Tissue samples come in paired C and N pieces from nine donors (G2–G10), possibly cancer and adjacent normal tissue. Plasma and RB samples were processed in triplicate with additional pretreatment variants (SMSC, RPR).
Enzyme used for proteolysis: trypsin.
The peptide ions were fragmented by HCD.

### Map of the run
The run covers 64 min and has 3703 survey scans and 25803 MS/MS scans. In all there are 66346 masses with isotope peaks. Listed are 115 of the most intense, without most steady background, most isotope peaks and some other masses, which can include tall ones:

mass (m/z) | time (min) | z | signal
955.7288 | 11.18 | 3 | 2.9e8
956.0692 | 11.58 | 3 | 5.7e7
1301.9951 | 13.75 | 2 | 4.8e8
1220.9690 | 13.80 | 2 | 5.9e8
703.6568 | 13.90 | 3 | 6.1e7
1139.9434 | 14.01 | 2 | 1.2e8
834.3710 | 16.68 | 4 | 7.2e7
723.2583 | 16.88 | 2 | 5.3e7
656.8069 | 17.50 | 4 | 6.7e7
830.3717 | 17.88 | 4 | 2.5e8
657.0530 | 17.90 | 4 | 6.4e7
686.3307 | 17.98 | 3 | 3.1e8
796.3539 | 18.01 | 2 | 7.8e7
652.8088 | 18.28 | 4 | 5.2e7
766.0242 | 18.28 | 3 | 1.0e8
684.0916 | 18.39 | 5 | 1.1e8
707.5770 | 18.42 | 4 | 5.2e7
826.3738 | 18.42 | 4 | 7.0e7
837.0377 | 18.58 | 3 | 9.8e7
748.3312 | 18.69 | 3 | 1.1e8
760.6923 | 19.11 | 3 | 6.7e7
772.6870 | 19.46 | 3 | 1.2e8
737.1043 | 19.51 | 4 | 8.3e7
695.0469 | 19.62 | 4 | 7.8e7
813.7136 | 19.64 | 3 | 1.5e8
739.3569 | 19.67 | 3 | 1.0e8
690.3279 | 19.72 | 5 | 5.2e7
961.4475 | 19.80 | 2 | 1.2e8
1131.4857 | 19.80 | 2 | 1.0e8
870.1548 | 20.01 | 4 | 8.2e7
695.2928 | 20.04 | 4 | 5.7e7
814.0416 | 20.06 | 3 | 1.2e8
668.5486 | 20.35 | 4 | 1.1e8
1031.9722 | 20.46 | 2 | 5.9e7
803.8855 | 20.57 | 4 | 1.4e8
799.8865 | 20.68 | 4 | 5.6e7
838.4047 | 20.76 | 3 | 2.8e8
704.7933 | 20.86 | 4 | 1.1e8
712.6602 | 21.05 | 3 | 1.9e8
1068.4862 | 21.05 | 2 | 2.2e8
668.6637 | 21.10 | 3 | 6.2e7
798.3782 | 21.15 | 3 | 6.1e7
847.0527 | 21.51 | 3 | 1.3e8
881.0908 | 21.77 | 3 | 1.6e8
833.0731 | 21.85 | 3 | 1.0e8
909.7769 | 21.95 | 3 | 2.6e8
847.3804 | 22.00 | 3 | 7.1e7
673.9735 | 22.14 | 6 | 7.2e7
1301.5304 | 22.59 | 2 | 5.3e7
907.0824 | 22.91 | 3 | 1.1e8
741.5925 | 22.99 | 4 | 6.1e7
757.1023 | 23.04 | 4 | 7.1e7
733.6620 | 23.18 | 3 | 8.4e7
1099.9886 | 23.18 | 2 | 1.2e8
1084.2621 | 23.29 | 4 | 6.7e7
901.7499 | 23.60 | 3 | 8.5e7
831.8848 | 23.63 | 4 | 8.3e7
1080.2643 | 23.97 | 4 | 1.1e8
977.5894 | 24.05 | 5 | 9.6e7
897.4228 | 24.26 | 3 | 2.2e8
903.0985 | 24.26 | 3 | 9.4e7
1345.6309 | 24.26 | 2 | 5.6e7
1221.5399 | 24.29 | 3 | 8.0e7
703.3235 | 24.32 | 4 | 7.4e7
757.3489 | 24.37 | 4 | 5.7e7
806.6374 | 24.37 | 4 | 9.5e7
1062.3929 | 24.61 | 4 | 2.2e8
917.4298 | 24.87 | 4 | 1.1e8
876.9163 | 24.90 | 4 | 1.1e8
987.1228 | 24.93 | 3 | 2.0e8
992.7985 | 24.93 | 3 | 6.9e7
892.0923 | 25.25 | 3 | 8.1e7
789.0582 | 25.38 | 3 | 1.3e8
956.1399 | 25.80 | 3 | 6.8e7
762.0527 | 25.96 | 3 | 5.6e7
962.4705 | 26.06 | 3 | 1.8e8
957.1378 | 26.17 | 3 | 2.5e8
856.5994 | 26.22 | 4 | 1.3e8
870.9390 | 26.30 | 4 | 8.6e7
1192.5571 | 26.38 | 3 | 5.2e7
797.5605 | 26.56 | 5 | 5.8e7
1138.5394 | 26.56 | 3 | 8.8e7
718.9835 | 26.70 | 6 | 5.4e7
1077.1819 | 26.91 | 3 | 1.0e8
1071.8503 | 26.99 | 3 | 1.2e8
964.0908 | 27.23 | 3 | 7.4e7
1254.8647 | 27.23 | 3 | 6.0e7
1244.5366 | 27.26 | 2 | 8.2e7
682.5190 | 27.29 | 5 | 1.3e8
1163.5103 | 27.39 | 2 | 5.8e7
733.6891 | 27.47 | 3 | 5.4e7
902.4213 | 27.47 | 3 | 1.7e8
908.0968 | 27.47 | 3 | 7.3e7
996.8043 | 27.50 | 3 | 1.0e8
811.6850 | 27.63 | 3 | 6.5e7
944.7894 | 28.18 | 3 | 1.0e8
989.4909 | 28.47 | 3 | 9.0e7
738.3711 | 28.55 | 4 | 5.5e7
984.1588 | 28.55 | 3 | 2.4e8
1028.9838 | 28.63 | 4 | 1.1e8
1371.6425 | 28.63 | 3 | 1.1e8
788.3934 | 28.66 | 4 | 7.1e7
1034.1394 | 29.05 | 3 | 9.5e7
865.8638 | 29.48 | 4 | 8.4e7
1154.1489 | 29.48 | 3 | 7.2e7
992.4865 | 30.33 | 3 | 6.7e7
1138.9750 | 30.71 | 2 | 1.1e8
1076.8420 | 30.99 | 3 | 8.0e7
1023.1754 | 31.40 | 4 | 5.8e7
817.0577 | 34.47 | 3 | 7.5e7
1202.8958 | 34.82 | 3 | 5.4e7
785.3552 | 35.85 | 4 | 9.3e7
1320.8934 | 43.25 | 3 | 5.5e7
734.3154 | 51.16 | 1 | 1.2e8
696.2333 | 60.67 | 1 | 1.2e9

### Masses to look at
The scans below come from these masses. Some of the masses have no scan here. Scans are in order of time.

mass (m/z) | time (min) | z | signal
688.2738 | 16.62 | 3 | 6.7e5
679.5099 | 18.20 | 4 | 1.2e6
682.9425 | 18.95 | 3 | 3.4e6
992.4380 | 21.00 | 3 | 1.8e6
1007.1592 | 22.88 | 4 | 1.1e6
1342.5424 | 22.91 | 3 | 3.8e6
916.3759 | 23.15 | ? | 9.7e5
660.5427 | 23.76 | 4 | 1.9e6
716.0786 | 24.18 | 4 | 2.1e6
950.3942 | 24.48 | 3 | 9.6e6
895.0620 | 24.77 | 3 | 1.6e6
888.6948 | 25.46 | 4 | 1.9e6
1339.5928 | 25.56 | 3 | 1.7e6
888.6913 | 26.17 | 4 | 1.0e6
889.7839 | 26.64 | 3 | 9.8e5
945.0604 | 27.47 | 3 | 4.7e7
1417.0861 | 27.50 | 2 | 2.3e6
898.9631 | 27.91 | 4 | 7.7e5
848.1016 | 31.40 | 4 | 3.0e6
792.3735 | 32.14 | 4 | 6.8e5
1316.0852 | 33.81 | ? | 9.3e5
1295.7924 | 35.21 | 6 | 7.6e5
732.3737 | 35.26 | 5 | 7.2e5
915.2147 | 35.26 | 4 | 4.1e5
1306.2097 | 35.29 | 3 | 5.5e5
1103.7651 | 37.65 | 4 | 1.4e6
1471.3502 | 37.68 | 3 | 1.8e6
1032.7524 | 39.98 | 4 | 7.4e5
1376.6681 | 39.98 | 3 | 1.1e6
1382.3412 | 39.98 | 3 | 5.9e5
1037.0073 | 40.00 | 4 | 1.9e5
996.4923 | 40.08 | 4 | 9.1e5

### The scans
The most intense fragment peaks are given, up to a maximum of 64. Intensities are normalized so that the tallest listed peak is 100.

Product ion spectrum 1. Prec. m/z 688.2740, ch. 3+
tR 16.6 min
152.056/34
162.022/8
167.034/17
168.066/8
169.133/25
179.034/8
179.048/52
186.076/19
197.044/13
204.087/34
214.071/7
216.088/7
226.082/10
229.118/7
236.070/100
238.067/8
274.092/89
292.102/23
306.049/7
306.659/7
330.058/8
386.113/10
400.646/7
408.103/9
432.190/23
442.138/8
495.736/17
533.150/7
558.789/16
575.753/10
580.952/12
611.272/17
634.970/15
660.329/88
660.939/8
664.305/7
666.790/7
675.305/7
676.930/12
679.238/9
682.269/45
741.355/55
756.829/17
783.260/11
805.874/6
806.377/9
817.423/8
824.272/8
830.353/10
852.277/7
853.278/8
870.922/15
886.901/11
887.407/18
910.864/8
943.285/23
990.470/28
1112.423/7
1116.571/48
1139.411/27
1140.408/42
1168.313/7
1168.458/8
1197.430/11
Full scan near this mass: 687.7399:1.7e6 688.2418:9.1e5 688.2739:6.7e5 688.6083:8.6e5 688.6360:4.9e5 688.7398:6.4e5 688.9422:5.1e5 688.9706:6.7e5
Interpreted peaks: 664.305: y5 | 990.470: y8 +PTQ | 495.736: y8++ | 575.753: y9++ +C[Carbamidomethyl] | 611.272: y10++ +A | 675.305: y11++ +Q | 756.829: y12++ +Y | 830.353: y13++ +M[Oxidation] | 666.790: y11-NH3++ | 226.082: b2-H2O | 386.113: b3-H2O | 533.150: b4-H2O | 824.272: b6-H2O | 682.269: parent-H2O+++
Leading candidate: ENC[Carbamidomethyl]M[Oxidation]YQAC[Carbamidomethyl]PTQDC[Carbamidomethyl]NKK
Confidence in the match: high

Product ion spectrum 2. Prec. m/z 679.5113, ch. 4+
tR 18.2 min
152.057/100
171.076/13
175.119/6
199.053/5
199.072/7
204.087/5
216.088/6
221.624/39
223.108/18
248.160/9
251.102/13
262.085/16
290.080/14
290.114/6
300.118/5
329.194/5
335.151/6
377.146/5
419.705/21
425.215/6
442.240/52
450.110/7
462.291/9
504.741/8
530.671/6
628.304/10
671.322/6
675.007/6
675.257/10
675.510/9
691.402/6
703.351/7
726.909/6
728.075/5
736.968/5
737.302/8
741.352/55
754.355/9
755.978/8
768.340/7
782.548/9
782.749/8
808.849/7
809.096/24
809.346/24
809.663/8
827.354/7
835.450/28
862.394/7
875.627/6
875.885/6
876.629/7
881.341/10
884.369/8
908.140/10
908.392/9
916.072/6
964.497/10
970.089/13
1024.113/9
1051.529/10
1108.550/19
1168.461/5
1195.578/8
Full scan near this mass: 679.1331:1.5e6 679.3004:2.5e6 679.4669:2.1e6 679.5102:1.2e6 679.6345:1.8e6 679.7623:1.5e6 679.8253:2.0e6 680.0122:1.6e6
Interpreted peaks: 175.119: y1 +R | 335.151: y2 +C[Carbamidomethyl] | 827.354: y6 | 884.369: y7 +G | 881.341: y15++ | 736.968: y20+++ | 755.978: y21+++ +G | 290.080: b2 +C[Carbamidomethyl]E | 450.110: b3 +C[Carbamidomethyl] | 1168.461: y10-H2O | 262.085: a2 | 675.007: parent-H2O++++ | 675.257: parent-NH3++++ | 675.510: parent-NH3++++ 13C | 737.302: y20+++ 13C
Leading candidate: C[Carbamidomethyl]EC[Carbamidomethyl]GPGGHVTC[Carbamidomethyl]QEGAAC[Carbamidomethyl]GPHEEC[Carbamidomethyl]R
Confidence in the match: high

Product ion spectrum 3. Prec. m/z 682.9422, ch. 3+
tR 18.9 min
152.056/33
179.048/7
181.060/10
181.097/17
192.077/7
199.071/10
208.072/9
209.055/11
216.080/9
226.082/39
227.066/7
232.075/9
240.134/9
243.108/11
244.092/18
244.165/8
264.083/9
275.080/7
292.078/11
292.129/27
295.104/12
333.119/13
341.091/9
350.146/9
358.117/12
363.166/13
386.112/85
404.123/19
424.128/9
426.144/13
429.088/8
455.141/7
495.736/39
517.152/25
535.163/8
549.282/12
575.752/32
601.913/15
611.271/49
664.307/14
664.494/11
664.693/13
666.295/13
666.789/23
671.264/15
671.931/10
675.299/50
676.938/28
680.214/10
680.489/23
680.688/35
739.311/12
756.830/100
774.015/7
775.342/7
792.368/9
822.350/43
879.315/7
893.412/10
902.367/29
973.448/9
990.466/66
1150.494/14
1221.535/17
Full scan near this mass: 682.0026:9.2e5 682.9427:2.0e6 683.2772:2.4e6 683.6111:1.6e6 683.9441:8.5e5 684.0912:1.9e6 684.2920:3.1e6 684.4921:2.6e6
Relative to scan 1, the neutral mass is about 16.00 Da lighter. The peaks in common include that scan's y5, y8, y8++, y9++, y10++, y11++ and y12++. Moved by the same mass, divided by the ion's charge: that scan's y13++ to 822.350.
Interpreted peaks: 549.282: y4 | 664.307: y5 +D | 792.368: y6 +Q | 893.412: y7 +T | 990.466: y8 +P | 495.736: y8++ | 1150.494: y9 +C[Carbamidomethyl] | 575.752: y9++ | 1221.535: y10 +A | 611.271: y10++ | 675.299: y11++ +Q | 756.830: y12++ +Y | 822.350: y13++ +M | 902.367: y14++ +C[Carbamidomethyl] | 601.913: y14+++ | 244.092: b2 +EN | 404.123: b3 +C[Carbamidomethyl] | 535.163: b4 +M | 775.342: y6-NH3 | 973.448: y8-NH3 | 666.295: y11-H2O++ | 666.789: y11-NH3++ | 226.082: b2-H2O | 227.066: b2-NH3 | 386.112: b3-H2O | 517.152: b4-H2O | 680.214: b5-H2O | 879.315: b7-H2O | 676.938: parent-H2O+++ | 232.075: AC[Carbamidomethyl] internal | 264.083: C[Carbamidomethyl]M-CO internal | 275.080: NC[Carbamidomethyl] internal | 292.078: C[Carbamidomethyl]M internal | 292.129: YQ internal | 363.166: YQA internal | 455.141: C[Carbamidomethyl]MY internal
Leading candidate: ENC[Carbamidomethyl]MYQAC[Carbamidomethyl]PTQDC[Carbamidomethyl]NKK
Confidence in the match: very high

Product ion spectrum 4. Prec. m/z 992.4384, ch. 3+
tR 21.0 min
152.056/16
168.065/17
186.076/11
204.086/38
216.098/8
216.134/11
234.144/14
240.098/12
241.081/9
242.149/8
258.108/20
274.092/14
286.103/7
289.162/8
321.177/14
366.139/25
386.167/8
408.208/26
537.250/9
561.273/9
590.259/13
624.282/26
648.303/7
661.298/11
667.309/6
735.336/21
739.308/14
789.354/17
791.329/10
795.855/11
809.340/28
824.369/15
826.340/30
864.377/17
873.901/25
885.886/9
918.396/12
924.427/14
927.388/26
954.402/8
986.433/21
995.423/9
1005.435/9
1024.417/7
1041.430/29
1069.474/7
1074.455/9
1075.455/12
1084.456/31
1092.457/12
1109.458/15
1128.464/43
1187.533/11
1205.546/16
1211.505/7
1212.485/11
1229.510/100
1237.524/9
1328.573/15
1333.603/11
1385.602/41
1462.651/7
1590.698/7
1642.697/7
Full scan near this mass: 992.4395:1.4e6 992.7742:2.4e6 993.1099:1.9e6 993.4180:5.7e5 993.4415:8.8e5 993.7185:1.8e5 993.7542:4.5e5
Interpreted peaks: 234.144: y2 +SK | 321.177: y3 +S | 408.208: y4 +S | 537.250: y5 +E | 624.282: y6 +S | 739.308: y7 +D | 826.340: y8 +S | 927.388: y9 +T | 1041.430: y10 +N | 1128.464: y11 +S | 1229.510: y12 +T | 1328.573: y13 +V | 1385.602: y14 +G | 1642.697: y16 +EQ | 885.886: y17++ +Q | 216.134: b2 +SK | 590.259: b5 +ENM | 661.298: b6 +A | 789.354: b7 +Q | 918.396: b8 +E | 1005.435: b9 +S | 1092.457: b10 +S | 1205.546: b11 +I | 1333.603: b12 +Q | 667.309: b12++ | 1462.651: b13 +E | 1590.698: b14 +Q | 795.855: b14++ | 824.369: b15++ +G | 873.901: b16++ +V | 924.427: b17++ +T | 1211.505: y12-H2O | 1212.485: y12-NH3 | 1074.455: b10-H2O | 1187.533: b11-H2O | 986.433: parent-H2O+++ | 240.098: QE-H2O internal | 242.149: IQ internal | 258.108: QE internal | 386.167: QEQ internal | 1075.455: b10-H2O 13C
Leading candidate: SKENMAQESSIQEQGVTSNTSDSESSSK
Confidence in the match: very high
Likely co-fragmented peptide: QSSYSQQPYNNQGQQQNMESSGSQGGR (3+), giving 216.098: b2 | 289.162: y3 | 561.273: y6 | 648.303: y7 | 735.336: y8 | 809.340: b7 | 864.377: y9 | 995.423: y10 | 1109.458: y11 | 1237.524: y12

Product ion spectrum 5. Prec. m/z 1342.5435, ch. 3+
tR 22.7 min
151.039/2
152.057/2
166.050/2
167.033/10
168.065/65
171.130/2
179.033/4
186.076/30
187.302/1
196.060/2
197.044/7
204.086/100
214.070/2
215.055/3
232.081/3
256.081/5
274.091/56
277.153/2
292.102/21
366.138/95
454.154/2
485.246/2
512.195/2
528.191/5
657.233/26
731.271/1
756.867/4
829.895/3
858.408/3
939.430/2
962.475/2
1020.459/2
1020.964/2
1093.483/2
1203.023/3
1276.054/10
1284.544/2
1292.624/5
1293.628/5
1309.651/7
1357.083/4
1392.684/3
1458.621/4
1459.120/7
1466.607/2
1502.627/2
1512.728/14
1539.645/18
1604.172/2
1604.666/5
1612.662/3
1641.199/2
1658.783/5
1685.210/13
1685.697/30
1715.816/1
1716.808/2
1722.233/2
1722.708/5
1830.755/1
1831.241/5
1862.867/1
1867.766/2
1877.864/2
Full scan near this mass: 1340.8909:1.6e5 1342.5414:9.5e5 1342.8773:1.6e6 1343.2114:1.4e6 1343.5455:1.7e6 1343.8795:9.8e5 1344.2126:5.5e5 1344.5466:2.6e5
Interpreted peaks: 485.246: y4 | 277.153: b2 +YL | 962.475: b8 | 168.065: HexNAc-2H2O oxonium | 186.076: HexNAc-H2O oxonium | 204.086: HexNAc oxonium | 274.091: NeuAc-H2O oxonium | 292.102: NeuAc oxonium | 366.138: HexHexNAc oxonium | 512.195: HexHexNAcFuc oxonium | 528.191: Hex2HexNAc oxonium | 657.233: HexHexNAcNeuAc oxonium | 756.867: Y1++ | 829.895: Y1+Fuc++ | 858.408: Y2++ | 939.430: Y3++ | 1020.459: Y4++ | 1309.651: Y0 | 1512.728: Y1 | 1658.783: Y1+Fuc | 1715.816: Y2 | 1877.864: Y3 | 1020.964: Y4++ 13C | 1716.808: Y2 13C
Leading candidate: YLYLASN[Glycan:HexNAc5Hex6Fuc1NeuAc2]HSNK
Confidence in the match: high

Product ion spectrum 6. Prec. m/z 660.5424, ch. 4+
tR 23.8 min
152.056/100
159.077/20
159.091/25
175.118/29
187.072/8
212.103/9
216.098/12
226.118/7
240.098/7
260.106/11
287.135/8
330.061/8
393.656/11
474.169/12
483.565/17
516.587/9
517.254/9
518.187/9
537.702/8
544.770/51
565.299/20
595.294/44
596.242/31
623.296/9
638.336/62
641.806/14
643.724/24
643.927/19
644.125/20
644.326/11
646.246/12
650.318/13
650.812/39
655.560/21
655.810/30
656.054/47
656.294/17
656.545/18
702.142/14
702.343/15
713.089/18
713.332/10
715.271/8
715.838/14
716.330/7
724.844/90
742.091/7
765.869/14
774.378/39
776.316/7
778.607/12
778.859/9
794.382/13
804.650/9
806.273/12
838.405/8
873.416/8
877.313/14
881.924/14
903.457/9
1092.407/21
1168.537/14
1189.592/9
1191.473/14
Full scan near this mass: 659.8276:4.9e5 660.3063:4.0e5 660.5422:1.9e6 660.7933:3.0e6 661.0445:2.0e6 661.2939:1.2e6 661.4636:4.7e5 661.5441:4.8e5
Interpreted peaks: 175.118: y1 +R | 638.336: y5 | 903.457: y7 +QH | 544.770: y9++ +GQ | 1189.592: y10 +T | 595.294: y10++ | 724.844: y12++ +MQ | 483.565: y12+++ | 774.378: y13++ +V | 516.587: y13+++ | 838.405: y14++ +Q | 881.924: y15++ +S | 518.187: b4 | 646.246: b5 +Q | 806.273: b6 +C[Carbamidomethyl] | 877.313: b7 +A | 1092.407: b9 +SQ | 1191.473: b10 +V | 650.318: y11-H2O++ | 650.812: y11-NH3++ | 715.838: y12-H2O++ | 716.330: y12-NH3++ | 765.869: y13-NH3++ | 873.416: y15-NH3++ | 159.077: AS internal | 216.098: SQ internal | 226.118: PQ internal | 260.106: MQ internal | 287.135: ASQ internal | 159.091: imm(W)
Leading candidate: WSDEQC[Carbamidomethyl]ASQVMQTGQQHPQTHR
Confidence in the match: very high

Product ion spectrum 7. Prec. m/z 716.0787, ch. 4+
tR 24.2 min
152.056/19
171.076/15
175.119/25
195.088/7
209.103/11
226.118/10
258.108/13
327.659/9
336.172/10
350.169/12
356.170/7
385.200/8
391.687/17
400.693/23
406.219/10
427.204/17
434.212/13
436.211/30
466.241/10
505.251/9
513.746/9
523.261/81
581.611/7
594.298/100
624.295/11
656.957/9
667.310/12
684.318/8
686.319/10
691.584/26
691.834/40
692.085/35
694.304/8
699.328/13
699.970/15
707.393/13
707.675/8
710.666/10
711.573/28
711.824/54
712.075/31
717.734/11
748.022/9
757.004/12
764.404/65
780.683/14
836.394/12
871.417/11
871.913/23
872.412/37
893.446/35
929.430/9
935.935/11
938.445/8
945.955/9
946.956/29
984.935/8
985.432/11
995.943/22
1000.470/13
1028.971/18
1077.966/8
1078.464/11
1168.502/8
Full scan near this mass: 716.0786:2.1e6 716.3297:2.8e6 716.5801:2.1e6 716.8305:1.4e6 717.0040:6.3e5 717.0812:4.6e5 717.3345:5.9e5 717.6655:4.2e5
Interpreted peaks: 175.119: y1 +R | 466.241: y3 +YQ | 523.261: y4 +G | 594.298: y5 +A | 764.404: y7 +GL | 893.446: y8 +E | 995.943: y17++ | 226.118: b3 +AGP | 434.212: b5 +AH | 505.251: b6 +A | 699.328: b8 +GH | 350.169: b8++ | 400.693: b9++ +T | 871.417: b10 +A | 436.211: b10++ | 984.935: b19++ | 656.957: b19+++ | 699.970: b20+++ +E | 1077.966: b21++ +G | 946.956: y17-H3PO4++ | 391.687: b9-H2O++ | 427.204: b10-H2O++ | 836.394: b17-H3PO4++ | 871.913: b18-H3PO4++ | 935.935: b19-H3PO4++ | 1000.470: b20-H3PO4++ | 1028.971: b21-H3PO4++ | 406.219: a5 | 691.584: parent-H3PO4++++ | 711.573: parent-H2O++++ | 711.824: parent-NH3++++ | 195.088: GH internal | 209.103: AH internal | 258.108: QE internal | 385.200: PMR internal | 691.834: parent-H3PO4++++ 13C | 692.085: parent-H3PO4++++ 13C2 | 712.075: parent-NH3++++ 13C | 872.412: b18-H3PO4++ 13C | 985.432: b19++ 13C | 1078.464: b21++ 13C
Leading candidate: AGPAHAGHTAPMRPS[Phospho]YSAQEGLAGYQR
Confidence in the match: low
Next best: AGPAHAGHTAPMRPSYS[Phospho]AQEGLAGYQR (very low)

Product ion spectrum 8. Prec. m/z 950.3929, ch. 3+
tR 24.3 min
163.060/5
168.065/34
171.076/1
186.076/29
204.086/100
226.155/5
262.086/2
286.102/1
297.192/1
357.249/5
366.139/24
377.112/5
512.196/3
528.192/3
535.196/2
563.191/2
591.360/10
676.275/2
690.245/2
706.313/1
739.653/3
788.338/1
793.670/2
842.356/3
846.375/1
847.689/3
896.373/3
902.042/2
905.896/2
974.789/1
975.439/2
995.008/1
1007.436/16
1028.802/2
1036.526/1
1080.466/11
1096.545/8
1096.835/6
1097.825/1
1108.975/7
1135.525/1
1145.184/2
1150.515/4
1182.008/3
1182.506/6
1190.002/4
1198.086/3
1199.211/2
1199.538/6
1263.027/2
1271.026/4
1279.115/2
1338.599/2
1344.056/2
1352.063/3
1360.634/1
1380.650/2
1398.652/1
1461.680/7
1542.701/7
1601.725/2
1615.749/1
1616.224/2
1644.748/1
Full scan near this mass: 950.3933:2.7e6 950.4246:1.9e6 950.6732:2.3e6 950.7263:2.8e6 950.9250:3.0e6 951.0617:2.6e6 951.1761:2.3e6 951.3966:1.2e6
Interpreted peaks: 1135.525: y10 | 262.086: b2 +TC[Carbamidomethyl] | 377.112: b3 +D | 563.191: b4 +W | 676.275: b5 +L | 846.375: y14-H2O++ | 535.196: a4 | 168.065: HexNAc-2H2O oxonium | 186.076: HexNAc-H2O oxonium | 204.086: HexNAc oxonium | 366.139: HexHexNAc oxonium | 512.196: HexHexNAcFuc oxonium | 528.192: Hex2HexNAc oxonium | 739.653: Y2+++ | 788.338: Y2+Fuc+++ | 793.670: Y3+++ | 847.689: Y4+++ | 905.896: Y0++ | 1007.436: Y1++ | 1080.466: Y1+Fuc++ | 1108.975: Y2++ | 1182.008: Y2+Fuc++ | 1190.002: Y3++ | 1271.026: Y4++ | 1352.063: Y5++ | 226.155: PK internal | 1182.506: Y2+Fuc++ 13C
Leading candidate: TC[Carbamidomethyl]DWLPKPN[Glycan:HexNAc2Hex3Fuc1]M[Oxidation]SASC[Carbamidomethyl]K
Confidence in the match: high

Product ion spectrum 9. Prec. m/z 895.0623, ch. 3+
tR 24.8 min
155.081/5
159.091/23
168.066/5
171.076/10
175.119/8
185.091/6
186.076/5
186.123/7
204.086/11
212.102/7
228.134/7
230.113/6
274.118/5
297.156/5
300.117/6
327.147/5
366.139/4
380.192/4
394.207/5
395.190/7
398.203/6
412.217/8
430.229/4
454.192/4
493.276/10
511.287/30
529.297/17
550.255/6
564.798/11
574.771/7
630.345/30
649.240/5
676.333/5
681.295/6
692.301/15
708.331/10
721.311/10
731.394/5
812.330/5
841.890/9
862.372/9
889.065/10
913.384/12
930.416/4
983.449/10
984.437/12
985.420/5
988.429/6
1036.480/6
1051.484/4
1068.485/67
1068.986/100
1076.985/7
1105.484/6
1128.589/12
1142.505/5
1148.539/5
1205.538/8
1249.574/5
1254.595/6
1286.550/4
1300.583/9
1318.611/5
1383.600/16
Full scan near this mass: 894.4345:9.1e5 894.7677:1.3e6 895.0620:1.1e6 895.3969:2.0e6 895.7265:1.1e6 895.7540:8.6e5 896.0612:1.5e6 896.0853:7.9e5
Interpreted peaks: 175.119: y1 +R | 550.255: y5 | 681.295: y6 +M | 812.330: y7 +M | 913.384: y8 +T | 984.437: y9 +A | 1142.505: y11 +GT | 1286.550: y13 +GS | 1383.600: y14 +P | 692.301: y14++ | 1105.484: y23++ | 1205.538: y25++ +AE | 274.118: b2 +WS | 1300.583: b13 | 327.147: b3-H2O | 983.449: b10-H2O | 889.065: parent-H2O+++ | 212.102: GTA-H2O internal | 230.113: GTA internal | 300.117: PSD internal | 454.192: PSDPG internal | 159.091: imm(W)
Leading candidate: WSAEASGKPSPSDPGSGTATMMNSSSR
Confidence in the match: high

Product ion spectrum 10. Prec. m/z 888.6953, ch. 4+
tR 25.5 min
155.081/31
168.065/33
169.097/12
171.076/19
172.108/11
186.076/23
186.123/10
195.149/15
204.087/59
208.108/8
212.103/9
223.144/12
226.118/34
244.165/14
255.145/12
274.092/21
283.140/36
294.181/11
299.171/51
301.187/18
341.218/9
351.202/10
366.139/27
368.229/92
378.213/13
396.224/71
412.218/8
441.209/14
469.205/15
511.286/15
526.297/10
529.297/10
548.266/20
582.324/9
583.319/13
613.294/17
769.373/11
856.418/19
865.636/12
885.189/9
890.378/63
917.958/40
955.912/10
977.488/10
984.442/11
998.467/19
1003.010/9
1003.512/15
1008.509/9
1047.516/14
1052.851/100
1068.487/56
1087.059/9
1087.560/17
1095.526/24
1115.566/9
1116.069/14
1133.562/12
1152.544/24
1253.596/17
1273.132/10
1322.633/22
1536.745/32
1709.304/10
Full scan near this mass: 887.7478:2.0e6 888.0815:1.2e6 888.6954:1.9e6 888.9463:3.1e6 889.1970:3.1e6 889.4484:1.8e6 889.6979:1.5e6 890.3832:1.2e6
Interpreted peaks: none made
Leading candidate: none found

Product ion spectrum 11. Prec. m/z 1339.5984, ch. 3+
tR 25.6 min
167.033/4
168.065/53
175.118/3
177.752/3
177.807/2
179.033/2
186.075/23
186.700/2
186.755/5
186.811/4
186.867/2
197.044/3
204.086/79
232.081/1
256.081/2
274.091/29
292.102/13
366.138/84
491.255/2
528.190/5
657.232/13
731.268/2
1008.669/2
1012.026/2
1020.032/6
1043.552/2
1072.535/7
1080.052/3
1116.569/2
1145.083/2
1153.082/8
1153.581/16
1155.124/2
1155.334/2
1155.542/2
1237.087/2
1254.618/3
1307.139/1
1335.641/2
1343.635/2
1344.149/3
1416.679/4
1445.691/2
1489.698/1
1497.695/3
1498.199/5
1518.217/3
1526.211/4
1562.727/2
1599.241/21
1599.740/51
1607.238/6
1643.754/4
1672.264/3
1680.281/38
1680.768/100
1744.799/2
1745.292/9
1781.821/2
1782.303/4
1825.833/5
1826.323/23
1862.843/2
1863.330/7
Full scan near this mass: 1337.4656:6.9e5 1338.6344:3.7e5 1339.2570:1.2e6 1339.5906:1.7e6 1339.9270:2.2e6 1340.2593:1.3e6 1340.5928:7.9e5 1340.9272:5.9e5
Interpreted peaks: none made
Leading candidate: unidentified

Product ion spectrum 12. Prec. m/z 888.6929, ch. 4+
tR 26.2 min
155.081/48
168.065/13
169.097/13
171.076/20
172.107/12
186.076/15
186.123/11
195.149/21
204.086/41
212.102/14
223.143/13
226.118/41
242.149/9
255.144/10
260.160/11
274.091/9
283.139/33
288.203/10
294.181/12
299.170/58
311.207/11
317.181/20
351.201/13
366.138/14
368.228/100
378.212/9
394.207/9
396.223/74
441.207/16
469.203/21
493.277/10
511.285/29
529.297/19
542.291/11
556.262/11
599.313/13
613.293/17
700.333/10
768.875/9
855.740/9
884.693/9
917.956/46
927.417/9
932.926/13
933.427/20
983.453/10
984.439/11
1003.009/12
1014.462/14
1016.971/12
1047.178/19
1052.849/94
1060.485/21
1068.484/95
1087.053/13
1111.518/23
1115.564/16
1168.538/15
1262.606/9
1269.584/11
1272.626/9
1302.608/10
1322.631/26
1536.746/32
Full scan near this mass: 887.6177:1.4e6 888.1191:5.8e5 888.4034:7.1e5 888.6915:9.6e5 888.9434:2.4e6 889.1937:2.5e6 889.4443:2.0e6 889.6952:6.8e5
Interpreted peaks: none made
Leading candidate: not identified

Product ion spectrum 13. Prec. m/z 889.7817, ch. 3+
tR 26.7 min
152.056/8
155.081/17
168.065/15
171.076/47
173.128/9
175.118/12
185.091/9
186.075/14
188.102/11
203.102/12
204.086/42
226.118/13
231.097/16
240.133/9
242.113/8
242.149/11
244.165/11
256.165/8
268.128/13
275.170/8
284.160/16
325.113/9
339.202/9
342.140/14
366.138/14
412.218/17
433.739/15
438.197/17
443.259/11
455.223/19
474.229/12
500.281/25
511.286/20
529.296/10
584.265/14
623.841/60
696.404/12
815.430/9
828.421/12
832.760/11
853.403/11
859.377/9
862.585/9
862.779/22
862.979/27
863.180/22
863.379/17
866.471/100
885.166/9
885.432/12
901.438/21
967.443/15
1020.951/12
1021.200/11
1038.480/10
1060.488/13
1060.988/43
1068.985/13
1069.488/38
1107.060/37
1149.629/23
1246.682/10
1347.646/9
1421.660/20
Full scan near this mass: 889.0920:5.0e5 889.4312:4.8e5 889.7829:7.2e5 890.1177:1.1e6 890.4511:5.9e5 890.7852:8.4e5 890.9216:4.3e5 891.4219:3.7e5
Interpreted peaks: 275.170: y3 +GAK | 443.259: y5 +PA | 500.281: y6 +G | 696.404: y8 +PV | 866.471: y10 +P[Oxidation]G | 433.739: y10++ | 1149.629: y13 +P[Oxidation]GL | 1246.682: y14 +P | 623.841: y14++ | 815.430: y19++ | 1107.060: y25++ | 832.760: y28+++ +P[Oxidation]GL | 342.140: b4 | 455.223: b5 +L | 1038.480: b11 | 1421.660: b16 | 901.438: b20++ | 325.113: b4-NH3 | 438.197: b5-NH3 | 226.118: GPA internal | 268.128: GPP[Oxidation] internal | 284.160: P[Oxidation]GL internal | 412.218: P[Oxidation]GP[Oxidation]K internal | 584.265: P[Oxidation]GP[Oxidation]KGD internal
Leading candidate: GNP[Oxidation]GLP[Oxidation]GP[Oxidation]KGDP[Oxidation]GVGGPP[Oxidation]GLP[Oxidation]GPVGPAGAK
Confidence in the match: very low

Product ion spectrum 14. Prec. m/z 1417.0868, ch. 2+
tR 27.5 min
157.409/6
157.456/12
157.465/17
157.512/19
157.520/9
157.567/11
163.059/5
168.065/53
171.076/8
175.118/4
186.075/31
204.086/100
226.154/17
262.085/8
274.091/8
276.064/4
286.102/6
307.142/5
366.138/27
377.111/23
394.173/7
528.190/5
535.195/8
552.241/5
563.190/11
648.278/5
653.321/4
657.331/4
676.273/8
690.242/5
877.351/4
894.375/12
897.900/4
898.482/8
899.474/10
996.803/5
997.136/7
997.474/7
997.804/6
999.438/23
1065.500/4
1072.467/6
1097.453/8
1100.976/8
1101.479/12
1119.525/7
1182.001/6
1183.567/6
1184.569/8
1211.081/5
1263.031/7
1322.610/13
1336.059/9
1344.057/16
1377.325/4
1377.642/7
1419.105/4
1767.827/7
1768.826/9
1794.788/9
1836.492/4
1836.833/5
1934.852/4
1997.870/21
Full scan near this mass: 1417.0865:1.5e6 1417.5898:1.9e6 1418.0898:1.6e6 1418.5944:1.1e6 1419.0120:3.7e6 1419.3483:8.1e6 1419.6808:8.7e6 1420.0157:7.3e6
Interpreted peaks: 307.142: y2 +C[Carbamidomethyl]K | 394.173: y3 +S | 552.241: y5 +SA | 894.375: y8 +PNM | 1119.525: y10 +PK | 262.085: b2 +TC[Carbamidomethyl] | 377.111: b3 +D | 563.190: b4 +W | 676.273: b5 +L | 877.351: y8-NH3 | 535.195: a4 | 648.278: a5 | 168.065: HexNAc-2H2O oxonium | 186.075: HexNAc-H2O oxonium | 204.086: HexNAc oxonium | 366.138: HexHexNAc oxonium | 528.190: Hex2HexNAc oxonium | 897.900: Y0++ | 999.438: Y1++ | 1072.467: Y1+Fuc++ | 1100.976: Y2++ | 1182.001: Y3++ | 1263.031: Y4++ | 1344.057: Y5++ | 1794.788: Y0 | 1997.870: Y1 | 226.154: PK internal | 276.064: C[Carbamidomethyl]D internal | 1101.479: Y2++ 13C
Leading candidate: TC[Carbamidomethyl]DWLPKPNMSASC[Carbamidomethyl]K plus an N-glycan near 1038 Da; its composition is open
Confidence in the match: high

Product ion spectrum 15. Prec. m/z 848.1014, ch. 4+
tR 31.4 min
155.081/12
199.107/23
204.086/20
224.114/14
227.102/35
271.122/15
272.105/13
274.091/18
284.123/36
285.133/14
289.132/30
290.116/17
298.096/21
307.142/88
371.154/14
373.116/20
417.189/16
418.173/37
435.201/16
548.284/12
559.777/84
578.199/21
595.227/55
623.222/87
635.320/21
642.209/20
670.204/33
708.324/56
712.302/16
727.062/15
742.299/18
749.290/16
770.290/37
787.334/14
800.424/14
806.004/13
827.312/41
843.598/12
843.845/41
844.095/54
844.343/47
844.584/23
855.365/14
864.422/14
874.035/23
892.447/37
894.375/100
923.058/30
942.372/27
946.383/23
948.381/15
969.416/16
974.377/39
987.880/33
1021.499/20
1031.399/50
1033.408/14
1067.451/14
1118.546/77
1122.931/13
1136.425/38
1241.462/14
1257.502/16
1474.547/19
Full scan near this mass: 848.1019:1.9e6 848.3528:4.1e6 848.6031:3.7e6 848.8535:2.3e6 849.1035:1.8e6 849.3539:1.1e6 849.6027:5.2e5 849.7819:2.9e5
Interpreted peaks: 307.142: y2 +C[Carbamidomethyl]K | 435.201: y3 +Q | 548.284: y4 +L | 635.320: y5 +S | 892.447: y8 +GSL | 1021.499: y9 +E | 1118.546: y10 +P | 559.777: y10++ | 708.324: y12++ +C[Carbamidomethyl]H | 894.375: y15++ +PC[Carbamidomethyl]D | 806.004: y21+++ | 874.035: y23+++ +GF | 923.058: y24+++ +F | 623.222: b5 | 770.290: b6 +F | 827.312: b7 +G | 974.377: b8 +F | 1031.399: b9 +G | 1257.502: b11 +PE | 1474.547: b13 +GC[Carbamidomethyl] | 987.880: b17++ | 1136.425: b19++ +C[Carbamidomethyl]H | 289.132: y2-H2O | 290.116: y2-NH3 | 417.189: y3-H2O | 418.173: y3-NH3 | 595.227: a5 | 742.299: a6 | 946.383: a8 | 843.598: parent-H2O++++ | 843.845: parent-NH3++++ | 155.081: GP internal | 199.107: PE-CO internal | 227.102: PE internal | 284.123: GPE internal | 285.133: HF internal | 298.096: C[Carbamidomethyl]H internal | 371.154: PEGS internal | 373.116: PC[Carbamidomethyl]D internal | 670.204: PC[Carbamidomethyl]DC[Carbamidomethyl]H internal | 844.095: parent-NH3++++ 13C | 844.343: parent-NH3++++ 13C2
Leading candidate: C[Pyro-carbamidomethyl]EVNHFGFGPEGC[Carbamidomethyl]KPC[Carbamidomethyl]DC[Carbamidomethyl]HPEGSLSLQC[Carbamidomethyl]K
Confidence in the match: moderate

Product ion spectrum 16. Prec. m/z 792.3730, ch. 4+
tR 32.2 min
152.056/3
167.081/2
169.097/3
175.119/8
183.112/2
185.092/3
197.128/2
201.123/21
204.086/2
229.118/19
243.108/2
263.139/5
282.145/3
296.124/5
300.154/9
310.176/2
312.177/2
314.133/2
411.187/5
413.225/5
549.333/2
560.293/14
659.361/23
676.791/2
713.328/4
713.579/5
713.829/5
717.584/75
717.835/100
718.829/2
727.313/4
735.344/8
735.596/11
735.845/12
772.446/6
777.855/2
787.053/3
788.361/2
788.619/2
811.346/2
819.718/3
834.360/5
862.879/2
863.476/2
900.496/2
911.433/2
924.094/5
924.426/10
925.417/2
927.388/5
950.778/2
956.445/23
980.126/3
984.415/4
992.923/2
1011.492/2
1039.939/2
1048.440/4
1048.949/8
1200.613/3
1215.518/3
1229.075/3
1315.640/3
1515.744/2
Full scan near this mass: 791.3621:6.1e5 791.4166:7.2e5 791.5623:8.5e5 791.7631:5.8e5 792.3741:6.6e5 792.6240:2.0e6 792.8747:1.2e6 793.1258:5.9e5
Interpreted peaks: 175.119: y1 +R | 312.177: y2 +H | 413.225: y3 +T | 560.293: y4 +F | 659.361: y5 +V | 772.446: y6 +I | 900.496: y7 +Q | 1200.613: y10 +GEN | 1315.640: y11 +D | 1515.744: y13 +TV | 1229.075: y21++ | 819.718: y21+++ | 924.094: y24+++ +PSE | 956.445: y25+++ +P | 717.584: y25++++ | 980.126: y26+++ +A | 735.344: y26++++ | 229.118: b2 +DL | 300.154: b3 +A | 282.145: b3-H2O | 201.123: a2 | 296.124: PSE-H2O internal | 314.133: PSE internal | 411.187: PPSE internal | 717.835: y25++++ 13C | 735.596: y26++++ 13C | 735.845: y26++++ 13C2 | 924.426: y24+++ 13C
Leading candidate: DLAPPSEPSESFQEHTVDGENQIVFTHR
Confidence in the match: very high

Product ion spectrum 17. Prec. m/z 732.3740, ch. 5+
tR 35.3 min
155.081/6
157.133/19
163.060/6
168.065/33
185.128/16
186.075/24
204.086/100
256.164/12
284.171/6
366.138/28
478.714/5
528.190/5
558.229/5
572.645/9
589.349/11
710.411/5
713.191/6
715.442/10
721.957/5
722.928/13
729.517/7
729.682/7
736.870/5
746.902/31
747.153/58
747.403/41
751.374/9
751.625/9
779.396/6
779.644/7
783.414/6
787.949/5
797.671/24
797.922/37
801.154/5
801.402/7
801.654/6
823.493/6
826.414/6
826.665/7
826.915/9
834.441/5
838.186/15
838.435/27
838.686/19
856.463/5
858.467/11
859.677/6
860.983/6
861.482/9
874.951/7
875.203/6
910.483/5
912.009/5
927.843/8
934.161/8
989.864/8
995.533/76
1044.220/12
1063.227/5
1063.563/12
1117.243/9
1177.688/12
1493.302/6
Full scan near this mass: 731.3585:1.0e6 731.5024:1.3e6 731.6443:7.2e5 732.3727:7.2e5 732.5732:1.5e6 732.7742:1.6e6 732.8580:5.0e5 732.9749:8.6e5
Interpreted peaks: 284.171: y2 +HK | 710.411: y6 | 823.493: y7 +I | 1177.688: y10 +PEK | 589.349: y10++ | 722.928: y13++ +GPL | 860.983: y15++ +FE | 185.128: b2 +AL | 256.164: b3 +A | 157.133: a2 | 168.065: HexNAc-2H2O oxonium | 186.075: HexNAc-H2O oxonium | 204.086: HexNAc oxonium | 366.138: HexHexNAc oxonium | 528.190: Hex2HexNAc oxonium | 746.902: Y1++++ | 783.414: Y1+Fuc++++ | 797.671: Y2++++ | 838.186: Y3++++ | 927.843: Y0+++ | 995.533: Y1+++ | 1044.220: Y1+Fuc+++ | 1063.227: Y2+++ | 1117.243: Y3+++ | 155.081: GP internal | 747.153: Y1++++ 13C | 747.403: Y1++++ 13C2 | 797.922: Y2++++ 13C | 838.435: Y3++++ 13C | 838.686: Y3++++ 13C2 | 861.482: y15++ 13C | 1063.563: Y2+++ 13C
Leading candidate: ALAYGEKN[Glycan:HexNAc2Hex2Fuc1]LTFEGPLPEKIELLAHK
Confidence in the match: high

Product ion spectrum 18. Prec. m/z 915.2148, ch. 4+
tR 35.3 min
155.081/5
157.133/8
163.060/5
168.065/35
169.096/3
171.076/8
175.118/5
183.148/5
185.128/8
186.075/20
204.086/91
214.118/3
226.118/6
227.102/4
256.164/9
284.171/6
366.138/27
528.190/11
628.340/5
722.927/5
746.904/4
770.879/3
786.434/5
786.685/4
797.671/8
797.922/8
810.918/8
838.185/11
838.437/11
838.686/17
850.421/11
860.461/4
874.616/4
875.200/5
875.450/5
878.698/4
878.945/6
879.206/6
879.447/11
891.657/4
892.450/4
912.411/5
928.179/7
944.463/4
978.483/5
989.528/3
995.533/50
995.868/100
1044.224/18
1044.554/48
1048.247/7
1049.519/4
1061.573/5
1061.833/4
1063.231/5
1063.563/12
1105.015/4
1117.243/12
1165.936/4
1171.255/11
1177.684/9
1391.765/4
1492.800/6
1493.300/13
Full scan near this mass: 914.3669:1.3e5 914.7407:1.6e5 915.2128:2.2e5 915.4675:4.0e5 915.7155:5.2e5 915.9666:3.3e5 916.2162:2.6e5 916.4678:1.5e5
Interpreted peaks: 284.171: y2 +HK | 1177.684: y10 | 722.927: y13++ +GPL | 185.128: b2 +AL | 256.164: b3 +A | 157.133: a2 | 168.065: HexNAc-2H2O oxonium | 186.075: HexNAc-H2O oxonium | 204.086: HexNAc oxonium | 366.138: HexHexNAc oxonium | 528.190: Hex2HexNAc oxonium | 746.904: Y1++++ | 797.671: Y2++++ | 838.185: Y3++++ | 878.698: Y4++++ | 995.533: Y1+++ | 1044.224: Y1+Fuc+++ | 1063.231: Y2+++ | 1117.243: Y3+++ | 1171.255: Y4+++ | 1492.800: Y1++ | 155.081: GP internal | 227.102: PE internal | 797.922: Y2++++ 13C | 838.437: Y3++++ 13C | 838.686: Y3++++ 13C2 | 878.945: Y4++++ 13C | 995.868: Y1+++ 13C | 1044.554: Y1+Fuc+++ 13C | 1063.563: Y2+++ 13C | 1493.300: Y1++ 13C
Leading candidate: ALAYGEKN[Glycan:HexNAc2Hex2Fuc1]LTFEGPLPEKIELLAHK
Confidence in the match: high

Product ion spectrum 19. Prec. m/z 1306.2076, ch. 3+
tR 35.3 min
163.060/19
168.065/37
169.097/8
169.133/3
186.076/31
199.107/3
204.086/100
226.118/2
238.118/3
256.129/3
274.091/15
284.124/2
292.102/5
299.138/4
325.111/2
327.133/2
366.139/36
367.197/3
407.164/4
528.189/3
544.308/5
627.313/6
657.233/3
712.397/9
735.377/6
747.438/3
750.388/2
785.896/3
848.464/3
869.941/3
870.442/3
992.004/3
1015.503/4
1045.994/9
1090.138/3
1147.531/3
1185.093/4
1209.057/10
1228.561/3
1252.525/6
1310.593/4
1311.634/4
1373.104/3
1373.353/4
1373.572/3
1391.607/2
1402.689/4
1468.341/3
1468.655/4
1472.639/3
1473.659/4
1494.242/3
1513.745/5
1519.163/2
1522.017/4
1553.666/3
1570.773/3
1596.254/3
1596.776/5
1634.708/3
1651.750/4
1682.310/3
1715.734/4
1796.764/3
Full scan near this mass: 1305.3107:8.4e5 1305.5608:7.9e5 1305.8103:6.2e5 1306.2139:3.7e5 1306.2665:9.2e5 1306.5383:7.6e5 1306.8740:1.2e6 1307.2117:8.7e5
Interpreted peaks: none made
Leading candidate: no peptide assigned

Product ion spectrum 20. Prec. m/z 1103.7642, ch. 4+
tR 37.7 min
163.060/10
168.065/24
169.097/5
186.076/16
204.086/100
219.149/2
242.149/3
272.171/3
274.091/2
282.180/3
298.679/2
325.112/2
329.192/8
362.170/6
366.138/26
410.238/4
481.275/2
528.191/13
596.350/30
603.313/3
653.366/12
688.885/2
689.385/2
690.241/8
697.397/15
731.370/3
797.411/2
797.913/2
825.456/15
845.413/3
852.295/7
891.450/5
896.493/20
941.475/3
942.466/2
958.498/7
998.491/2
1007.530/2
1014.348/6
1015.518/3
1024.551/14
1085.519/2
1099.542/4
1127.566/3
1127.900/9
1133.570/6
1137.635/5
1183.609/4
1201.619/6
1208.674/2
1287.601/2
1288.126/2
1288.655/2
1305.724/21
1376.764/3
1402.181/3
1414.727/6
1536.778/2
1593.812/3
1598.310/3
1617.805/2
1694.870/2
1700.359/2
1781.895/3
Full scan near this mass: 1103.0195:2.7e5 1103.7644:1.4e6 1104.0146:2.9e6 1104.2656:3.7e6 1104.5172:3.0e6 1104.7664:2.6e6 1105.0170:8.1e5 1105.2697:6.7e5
Interpreted peaks: 272.171: y2 +PR | 329.192: y3 +G | 596.350: y6 +PGL | 298.679: y6++ | 697.397: y7 +T | 825.456: y8 +Q | 896.493: y9 +A | 1024.551: y10 +Q | 1137.635: y11 +L | 1208.674: y12 +A | 1305.724: y13 +P | 653.366: y13++ | 1376.764: y14 +A | 688.885: y14++ | 1593.812: y16 +GC[Carbamidomethyl] | 797.411: y16++ | 1694.870: y17 +T | 1781.895: y18 +S | 891.450: y18++ | 362.170: b3 +VFD | 603.313: b5 +LQ | 731.370: b6 +Q | 845.413: b7 +N | 958.498: b8 +L | 1015.518: b9 +G | 1201.619: b11 +SV | 1414.727: b13 +NV | 1007.530: y10-NH3 | 1288.655: y26-NH3++ | 941.475: b8-NH3 | 998.491: b9-NH3 | 1085.519: b10-NH3 | 1183.609: b11-H2O | 219.149: a2 | 168.065: HexNAc-2H2O oxonium | 186.076: HexNAc-H2O oxonium | 204.086: HexNAc oxonium | 366.138: HexHexNAc oxonium | 528.191: Hex2HexNAc oxonium | 1133.570: Y1+++ | 1598.310: Y0++ | 169.097: AP internal | 242.149: LQ internal | 282.180: PAL internal | 410.238: PALQ internal | 481.275: PALQA internal | 689.385: y14++ 13C | 797.913: y16++ 13C
Leading candidate: VFDLQQNLGSVN[Glycan:HexNAc2Hex5]VSTGC[Carbamidomethyl]APALQAQTPGLGPR
Confidence in the match: high

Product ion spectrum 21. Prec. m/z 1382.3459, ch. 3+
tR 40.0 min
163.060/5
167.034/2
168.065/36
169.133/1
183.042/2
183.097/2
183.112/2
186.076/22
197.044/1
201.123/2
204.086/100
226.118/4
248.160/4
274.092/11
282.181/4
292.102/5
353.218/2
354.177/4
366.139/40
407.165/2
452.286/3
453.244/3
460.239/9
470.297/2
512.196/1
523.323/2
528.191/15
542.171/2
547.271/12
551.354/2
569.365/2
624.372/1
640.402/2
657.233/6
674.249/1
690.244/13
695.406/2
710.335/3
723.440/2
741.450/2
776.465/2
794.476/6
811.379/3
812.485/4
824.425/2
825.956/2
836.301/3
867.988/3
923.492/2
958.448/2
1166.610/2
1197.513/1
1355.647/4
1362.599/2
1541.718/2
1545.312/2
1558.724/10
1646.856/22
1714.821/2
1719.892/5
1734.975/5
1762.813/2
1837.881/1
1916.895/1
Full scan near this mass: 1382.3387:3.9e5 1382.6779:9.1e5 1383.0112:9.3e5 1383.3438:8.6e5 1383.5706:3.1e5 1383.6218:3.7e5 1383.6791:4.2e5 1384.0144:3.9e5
Interpreted peaks: 248.160: y2 +TK | 460.239: y4 +PD | 547.271: y5 +S | 710.335: y6 +Y | 811.379: y7 +T | 958.448: y8 +F | 1355.647: y12 | 201.123: b2 +VT | 470.297: b5 +VLG | 569.365: b6 +V | 640.402: b7 +A | 741.450: b8 +T | 812.485: b9 +A | 1734.975: b18 | 183.112: b2-H2O | 282.181: b3-H2O | 452.286: b5-H2O | 551.354: b6-H2O | 723.440: b8-H2O | 794.476: b9-H2O | 168.065: HexNAc-2H2O oxonium | 186.076: HexNAc-H2O oxonium | 204.086: HexNAc oxonium | 366.139: HexHexNAc oxonium | 528.191: Hex2HexNAc oxonium | 1545.312: Y0++ | 1646.856: Y1++ | 226.118: PQ internal | 353.218: GVPV internal | 354.177: PQQ internal | 453.244: PQQV internal
Leading candidate: VTVLGVATAPQQVLSNGVPVSNFTYSPDTK with an N-glycan of about 1054 Da, composition not settled, taking the precursor as the M+1 isotope peak
Confidence in the match: high

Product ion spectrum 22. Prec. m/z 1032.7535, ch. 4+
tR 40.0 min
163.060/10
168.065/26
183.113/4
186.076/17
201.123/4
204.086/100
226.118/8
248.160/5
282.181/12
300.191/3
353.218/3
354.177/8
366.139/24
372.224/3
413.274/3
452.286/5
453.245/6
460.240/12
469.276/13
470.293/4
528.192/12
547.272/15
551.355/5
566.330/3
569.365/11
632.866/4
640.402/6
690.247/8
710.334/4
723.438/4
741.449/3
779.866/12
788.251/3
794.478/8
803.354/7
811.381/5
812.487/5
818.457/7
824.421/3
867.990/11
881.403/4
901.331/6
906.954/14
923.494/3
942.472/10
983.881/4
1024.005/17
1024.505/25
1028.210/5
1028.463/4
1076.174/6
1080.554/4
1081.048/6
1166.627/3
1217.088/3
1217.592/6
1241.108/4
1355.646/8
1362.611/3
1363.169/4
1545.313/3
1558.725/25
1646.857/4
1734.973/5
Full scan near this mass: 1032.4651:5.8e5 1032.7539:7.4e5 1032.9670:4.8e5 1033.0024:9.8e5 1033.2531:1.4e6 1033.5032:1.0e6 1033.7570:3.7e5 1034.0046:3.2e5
Interpreted peaks: 248.160: y2 +TK | 460.240: y4 +PD | 547.272: y5 +S | 710.334: y6 +Y | 811.381: y7 +T | 1355.646: y12 | 201.123: b2 +VT | 300.191: b3 +V | 413.274: b4 +L | 470.293: b5 +G | 569.365: b6 +V | 640.402: b7 +A | 741.449: b8 +T | 812.487: b9 +A | 1734.973: b18 | 1217.088: y23-NH3++ | 183.113: b2-H2O | 282.181: b3-H2O | 452.286: b5-H2O | 551.355: b6-H2O | 723.438: b8-H2O | 794.478: b9-H2O | 168.065: HexNAc-2H2O oxonium | 186.076: HexNAc-H2O oxonium | 204.086: HexNAc oxonium | 366.139: HexHexNAc oxonium | 528.192: Hex2HexNAc oxonium | 1545.313: Y0++ | 1646.857: Y1++ | 226.118: PQ internal | 353.218: GVPV internal | 354.177: PQQ internal | 453.245: PQQV internal | 469.276: QQVL internal | 566.330: PQQVL internal | 1217.592: y23-NH3++ 13C
Leading candidate: VTVLGVATAPQQVLSNGVPVSNFTYSPDTK carrying about 1038 Da of N-glycan of unsettled composition
Confidence in the match: high

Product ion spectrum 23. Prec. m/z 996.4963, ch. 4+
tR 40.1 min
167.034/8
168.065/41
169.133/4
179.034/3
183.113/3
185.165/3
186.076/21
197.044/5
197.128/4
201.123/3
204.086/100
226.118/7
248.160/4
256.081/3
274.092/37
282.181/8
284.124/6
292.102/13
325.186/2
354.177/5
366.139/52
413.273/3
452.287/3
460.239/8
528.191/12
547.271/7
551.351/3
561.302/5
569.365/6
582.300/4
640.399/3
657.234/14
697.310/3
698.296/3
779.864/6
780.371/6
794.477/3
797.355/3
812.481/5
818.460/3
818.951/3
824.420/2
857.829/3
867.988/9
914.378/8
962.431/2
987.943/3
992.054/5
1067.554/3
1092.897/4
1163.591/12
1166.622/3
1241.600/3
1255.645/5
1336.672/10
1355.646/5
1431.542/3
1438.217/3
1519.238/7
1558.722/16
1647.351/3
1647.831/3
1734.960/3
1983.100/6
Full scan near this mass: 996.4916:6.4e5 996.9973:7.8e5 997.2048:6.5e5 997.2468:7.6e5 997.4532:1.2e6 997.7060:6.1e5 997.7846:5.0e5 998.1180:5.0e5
Interpreted peaks: none made
Leading candidate: not identified

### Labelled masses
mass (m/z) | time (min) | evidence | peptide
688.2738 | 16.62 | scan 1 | ENC[Carbamidomethyl]M[Oxidation]YQAC[Carbamidomethyl]PTQDC[Carbamidomethyl]NKK
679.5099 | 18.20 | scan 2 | C[Carbamidomethyl]EC[Carbamidomethyl]GPGGHVTC[Carbamidomethyl]QEGAAC[Carbamidomethyl]GPHEEC[Carbamidomethyl]R
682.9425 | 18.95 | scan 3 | ENC[Carbamidomethyl]MYQAC[Carbamidomethyl]PTQDC[Carbamidomethyl]NKK
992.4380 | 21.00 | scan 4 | SKENMAQESSIQEQGVTSNTSDSESSSK
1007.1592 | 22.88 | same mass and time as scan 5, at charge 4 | YLYLASN[Glycan:HexNAc5Hex6Fuc1NeuAc2]HSNK
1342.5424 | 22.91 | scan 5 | YLYLASN[Glycan:HexNAc5Hex6Fuc1NeuAc2]HSNK
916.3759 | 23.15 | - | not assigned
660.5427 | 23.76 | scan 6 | WSDEQC[Carbamidomethyl]ASQVMQTGQQHPQTHR
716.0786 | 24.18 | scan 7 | AGPAHAGHTAPMRPS[Phospho]YSAQEGLAGYQR (site uncertain)
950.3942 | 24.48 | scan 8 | TC[Carbamidomethyl]DWLPKPN[Glycan:HexNAc2Hex3Fuc1]M[Oxidation]SASC[Carbamidomethyl]K
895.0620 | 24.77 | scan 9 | WSAEASGKPSPSDPGSGTATMMNSSSR
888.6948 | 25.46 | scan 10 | not assigned
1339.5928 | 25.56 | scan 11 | not assigned
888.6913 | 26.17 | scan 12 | not assigned
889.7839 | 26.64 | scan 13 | GNP[Oxidation]GLP[Oxidation]GP[Oxidation]KGDP[Oxidation]GVGGPP[Oxidation]GLP[Oxidation]GPVGPAGAK (only a guess)
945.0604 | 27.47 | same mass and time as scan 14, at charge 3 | TC[Carbamidomethyl]DWLPKPNMSASC[Carbamidomethyl]K, glycosylated (about 1038 Da of glycan, composition uncertain)
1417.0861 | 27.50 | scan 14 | TC[Carbamidomethyl]DWLPKPNMSASC[Carbamidomethyl]K carrying about 1038 Da of N-glycan of unsettled composition
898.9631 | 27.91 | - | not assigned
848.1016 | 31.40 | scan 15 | C[Pyro-carbamidomethyl]EVNHFGFGPEGC[Carbamidomethyl]KPC[Carbamidomethyl]DC[Carbamidomethyl]HPEGSLSLQC[Carbamidomethyl]K (uncertain)
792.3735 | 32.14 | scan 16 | DLAPPSEPSESFQEHTVDGENQIVFTHR
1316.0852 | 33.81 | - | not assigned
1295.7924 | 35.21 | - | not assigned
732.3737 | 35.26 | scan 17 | ALAYGEKN[Glycan:HexNAc2Hex2Fuc1]LTFEGPLPEKIELLAHK
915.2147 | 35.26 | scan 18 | ALAYGEKN[Glycan:HexNAc2Hex2Fuc1]LTFEGPLPEKIELLAHK
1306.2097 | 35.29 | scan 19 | not assigned
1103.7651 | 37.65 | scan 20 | VFDLQQNLGSVN[Glycan:HexNAc2Hex5]VSTGC[Carbamidomethyl]APALQAQTPGLGPR
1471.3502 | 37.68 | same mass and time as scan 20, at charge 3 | VFDLQQNLGSVN[Glycan:HexNAc2Hex5]VSTGC[Carbamidomethyl]APALQAQTPGLGPR
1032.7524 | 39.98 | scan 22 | VTVLGVATAPQQVLSNGVPVSNFTYSPDTK, glycosylated (about 1038 Da of glycan, composition uncertain)
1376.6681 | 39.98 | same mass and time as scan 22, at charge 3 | VTVLGVATAPQQVLSNGVPVSNFTYSPDTK, glycosylated (about 1038 Da of glycan, composition uncertain)
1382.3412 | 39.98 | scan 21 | VTVLGVATAPQQVLSNGVPVSNFTYSPDTK plus an N-glycan near 1054 Da; its composition is open, taking the precursor as the M+1 isotope peak
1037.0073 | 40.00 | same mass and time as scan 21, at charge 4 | VTVLGVATAPQQVLSNGVPVSNFTYSPDTK plus an N-glycan near 1054 Da; its composition is open, taking the precursor as the M+1 isotope peak
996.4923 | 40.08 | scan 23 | not assigned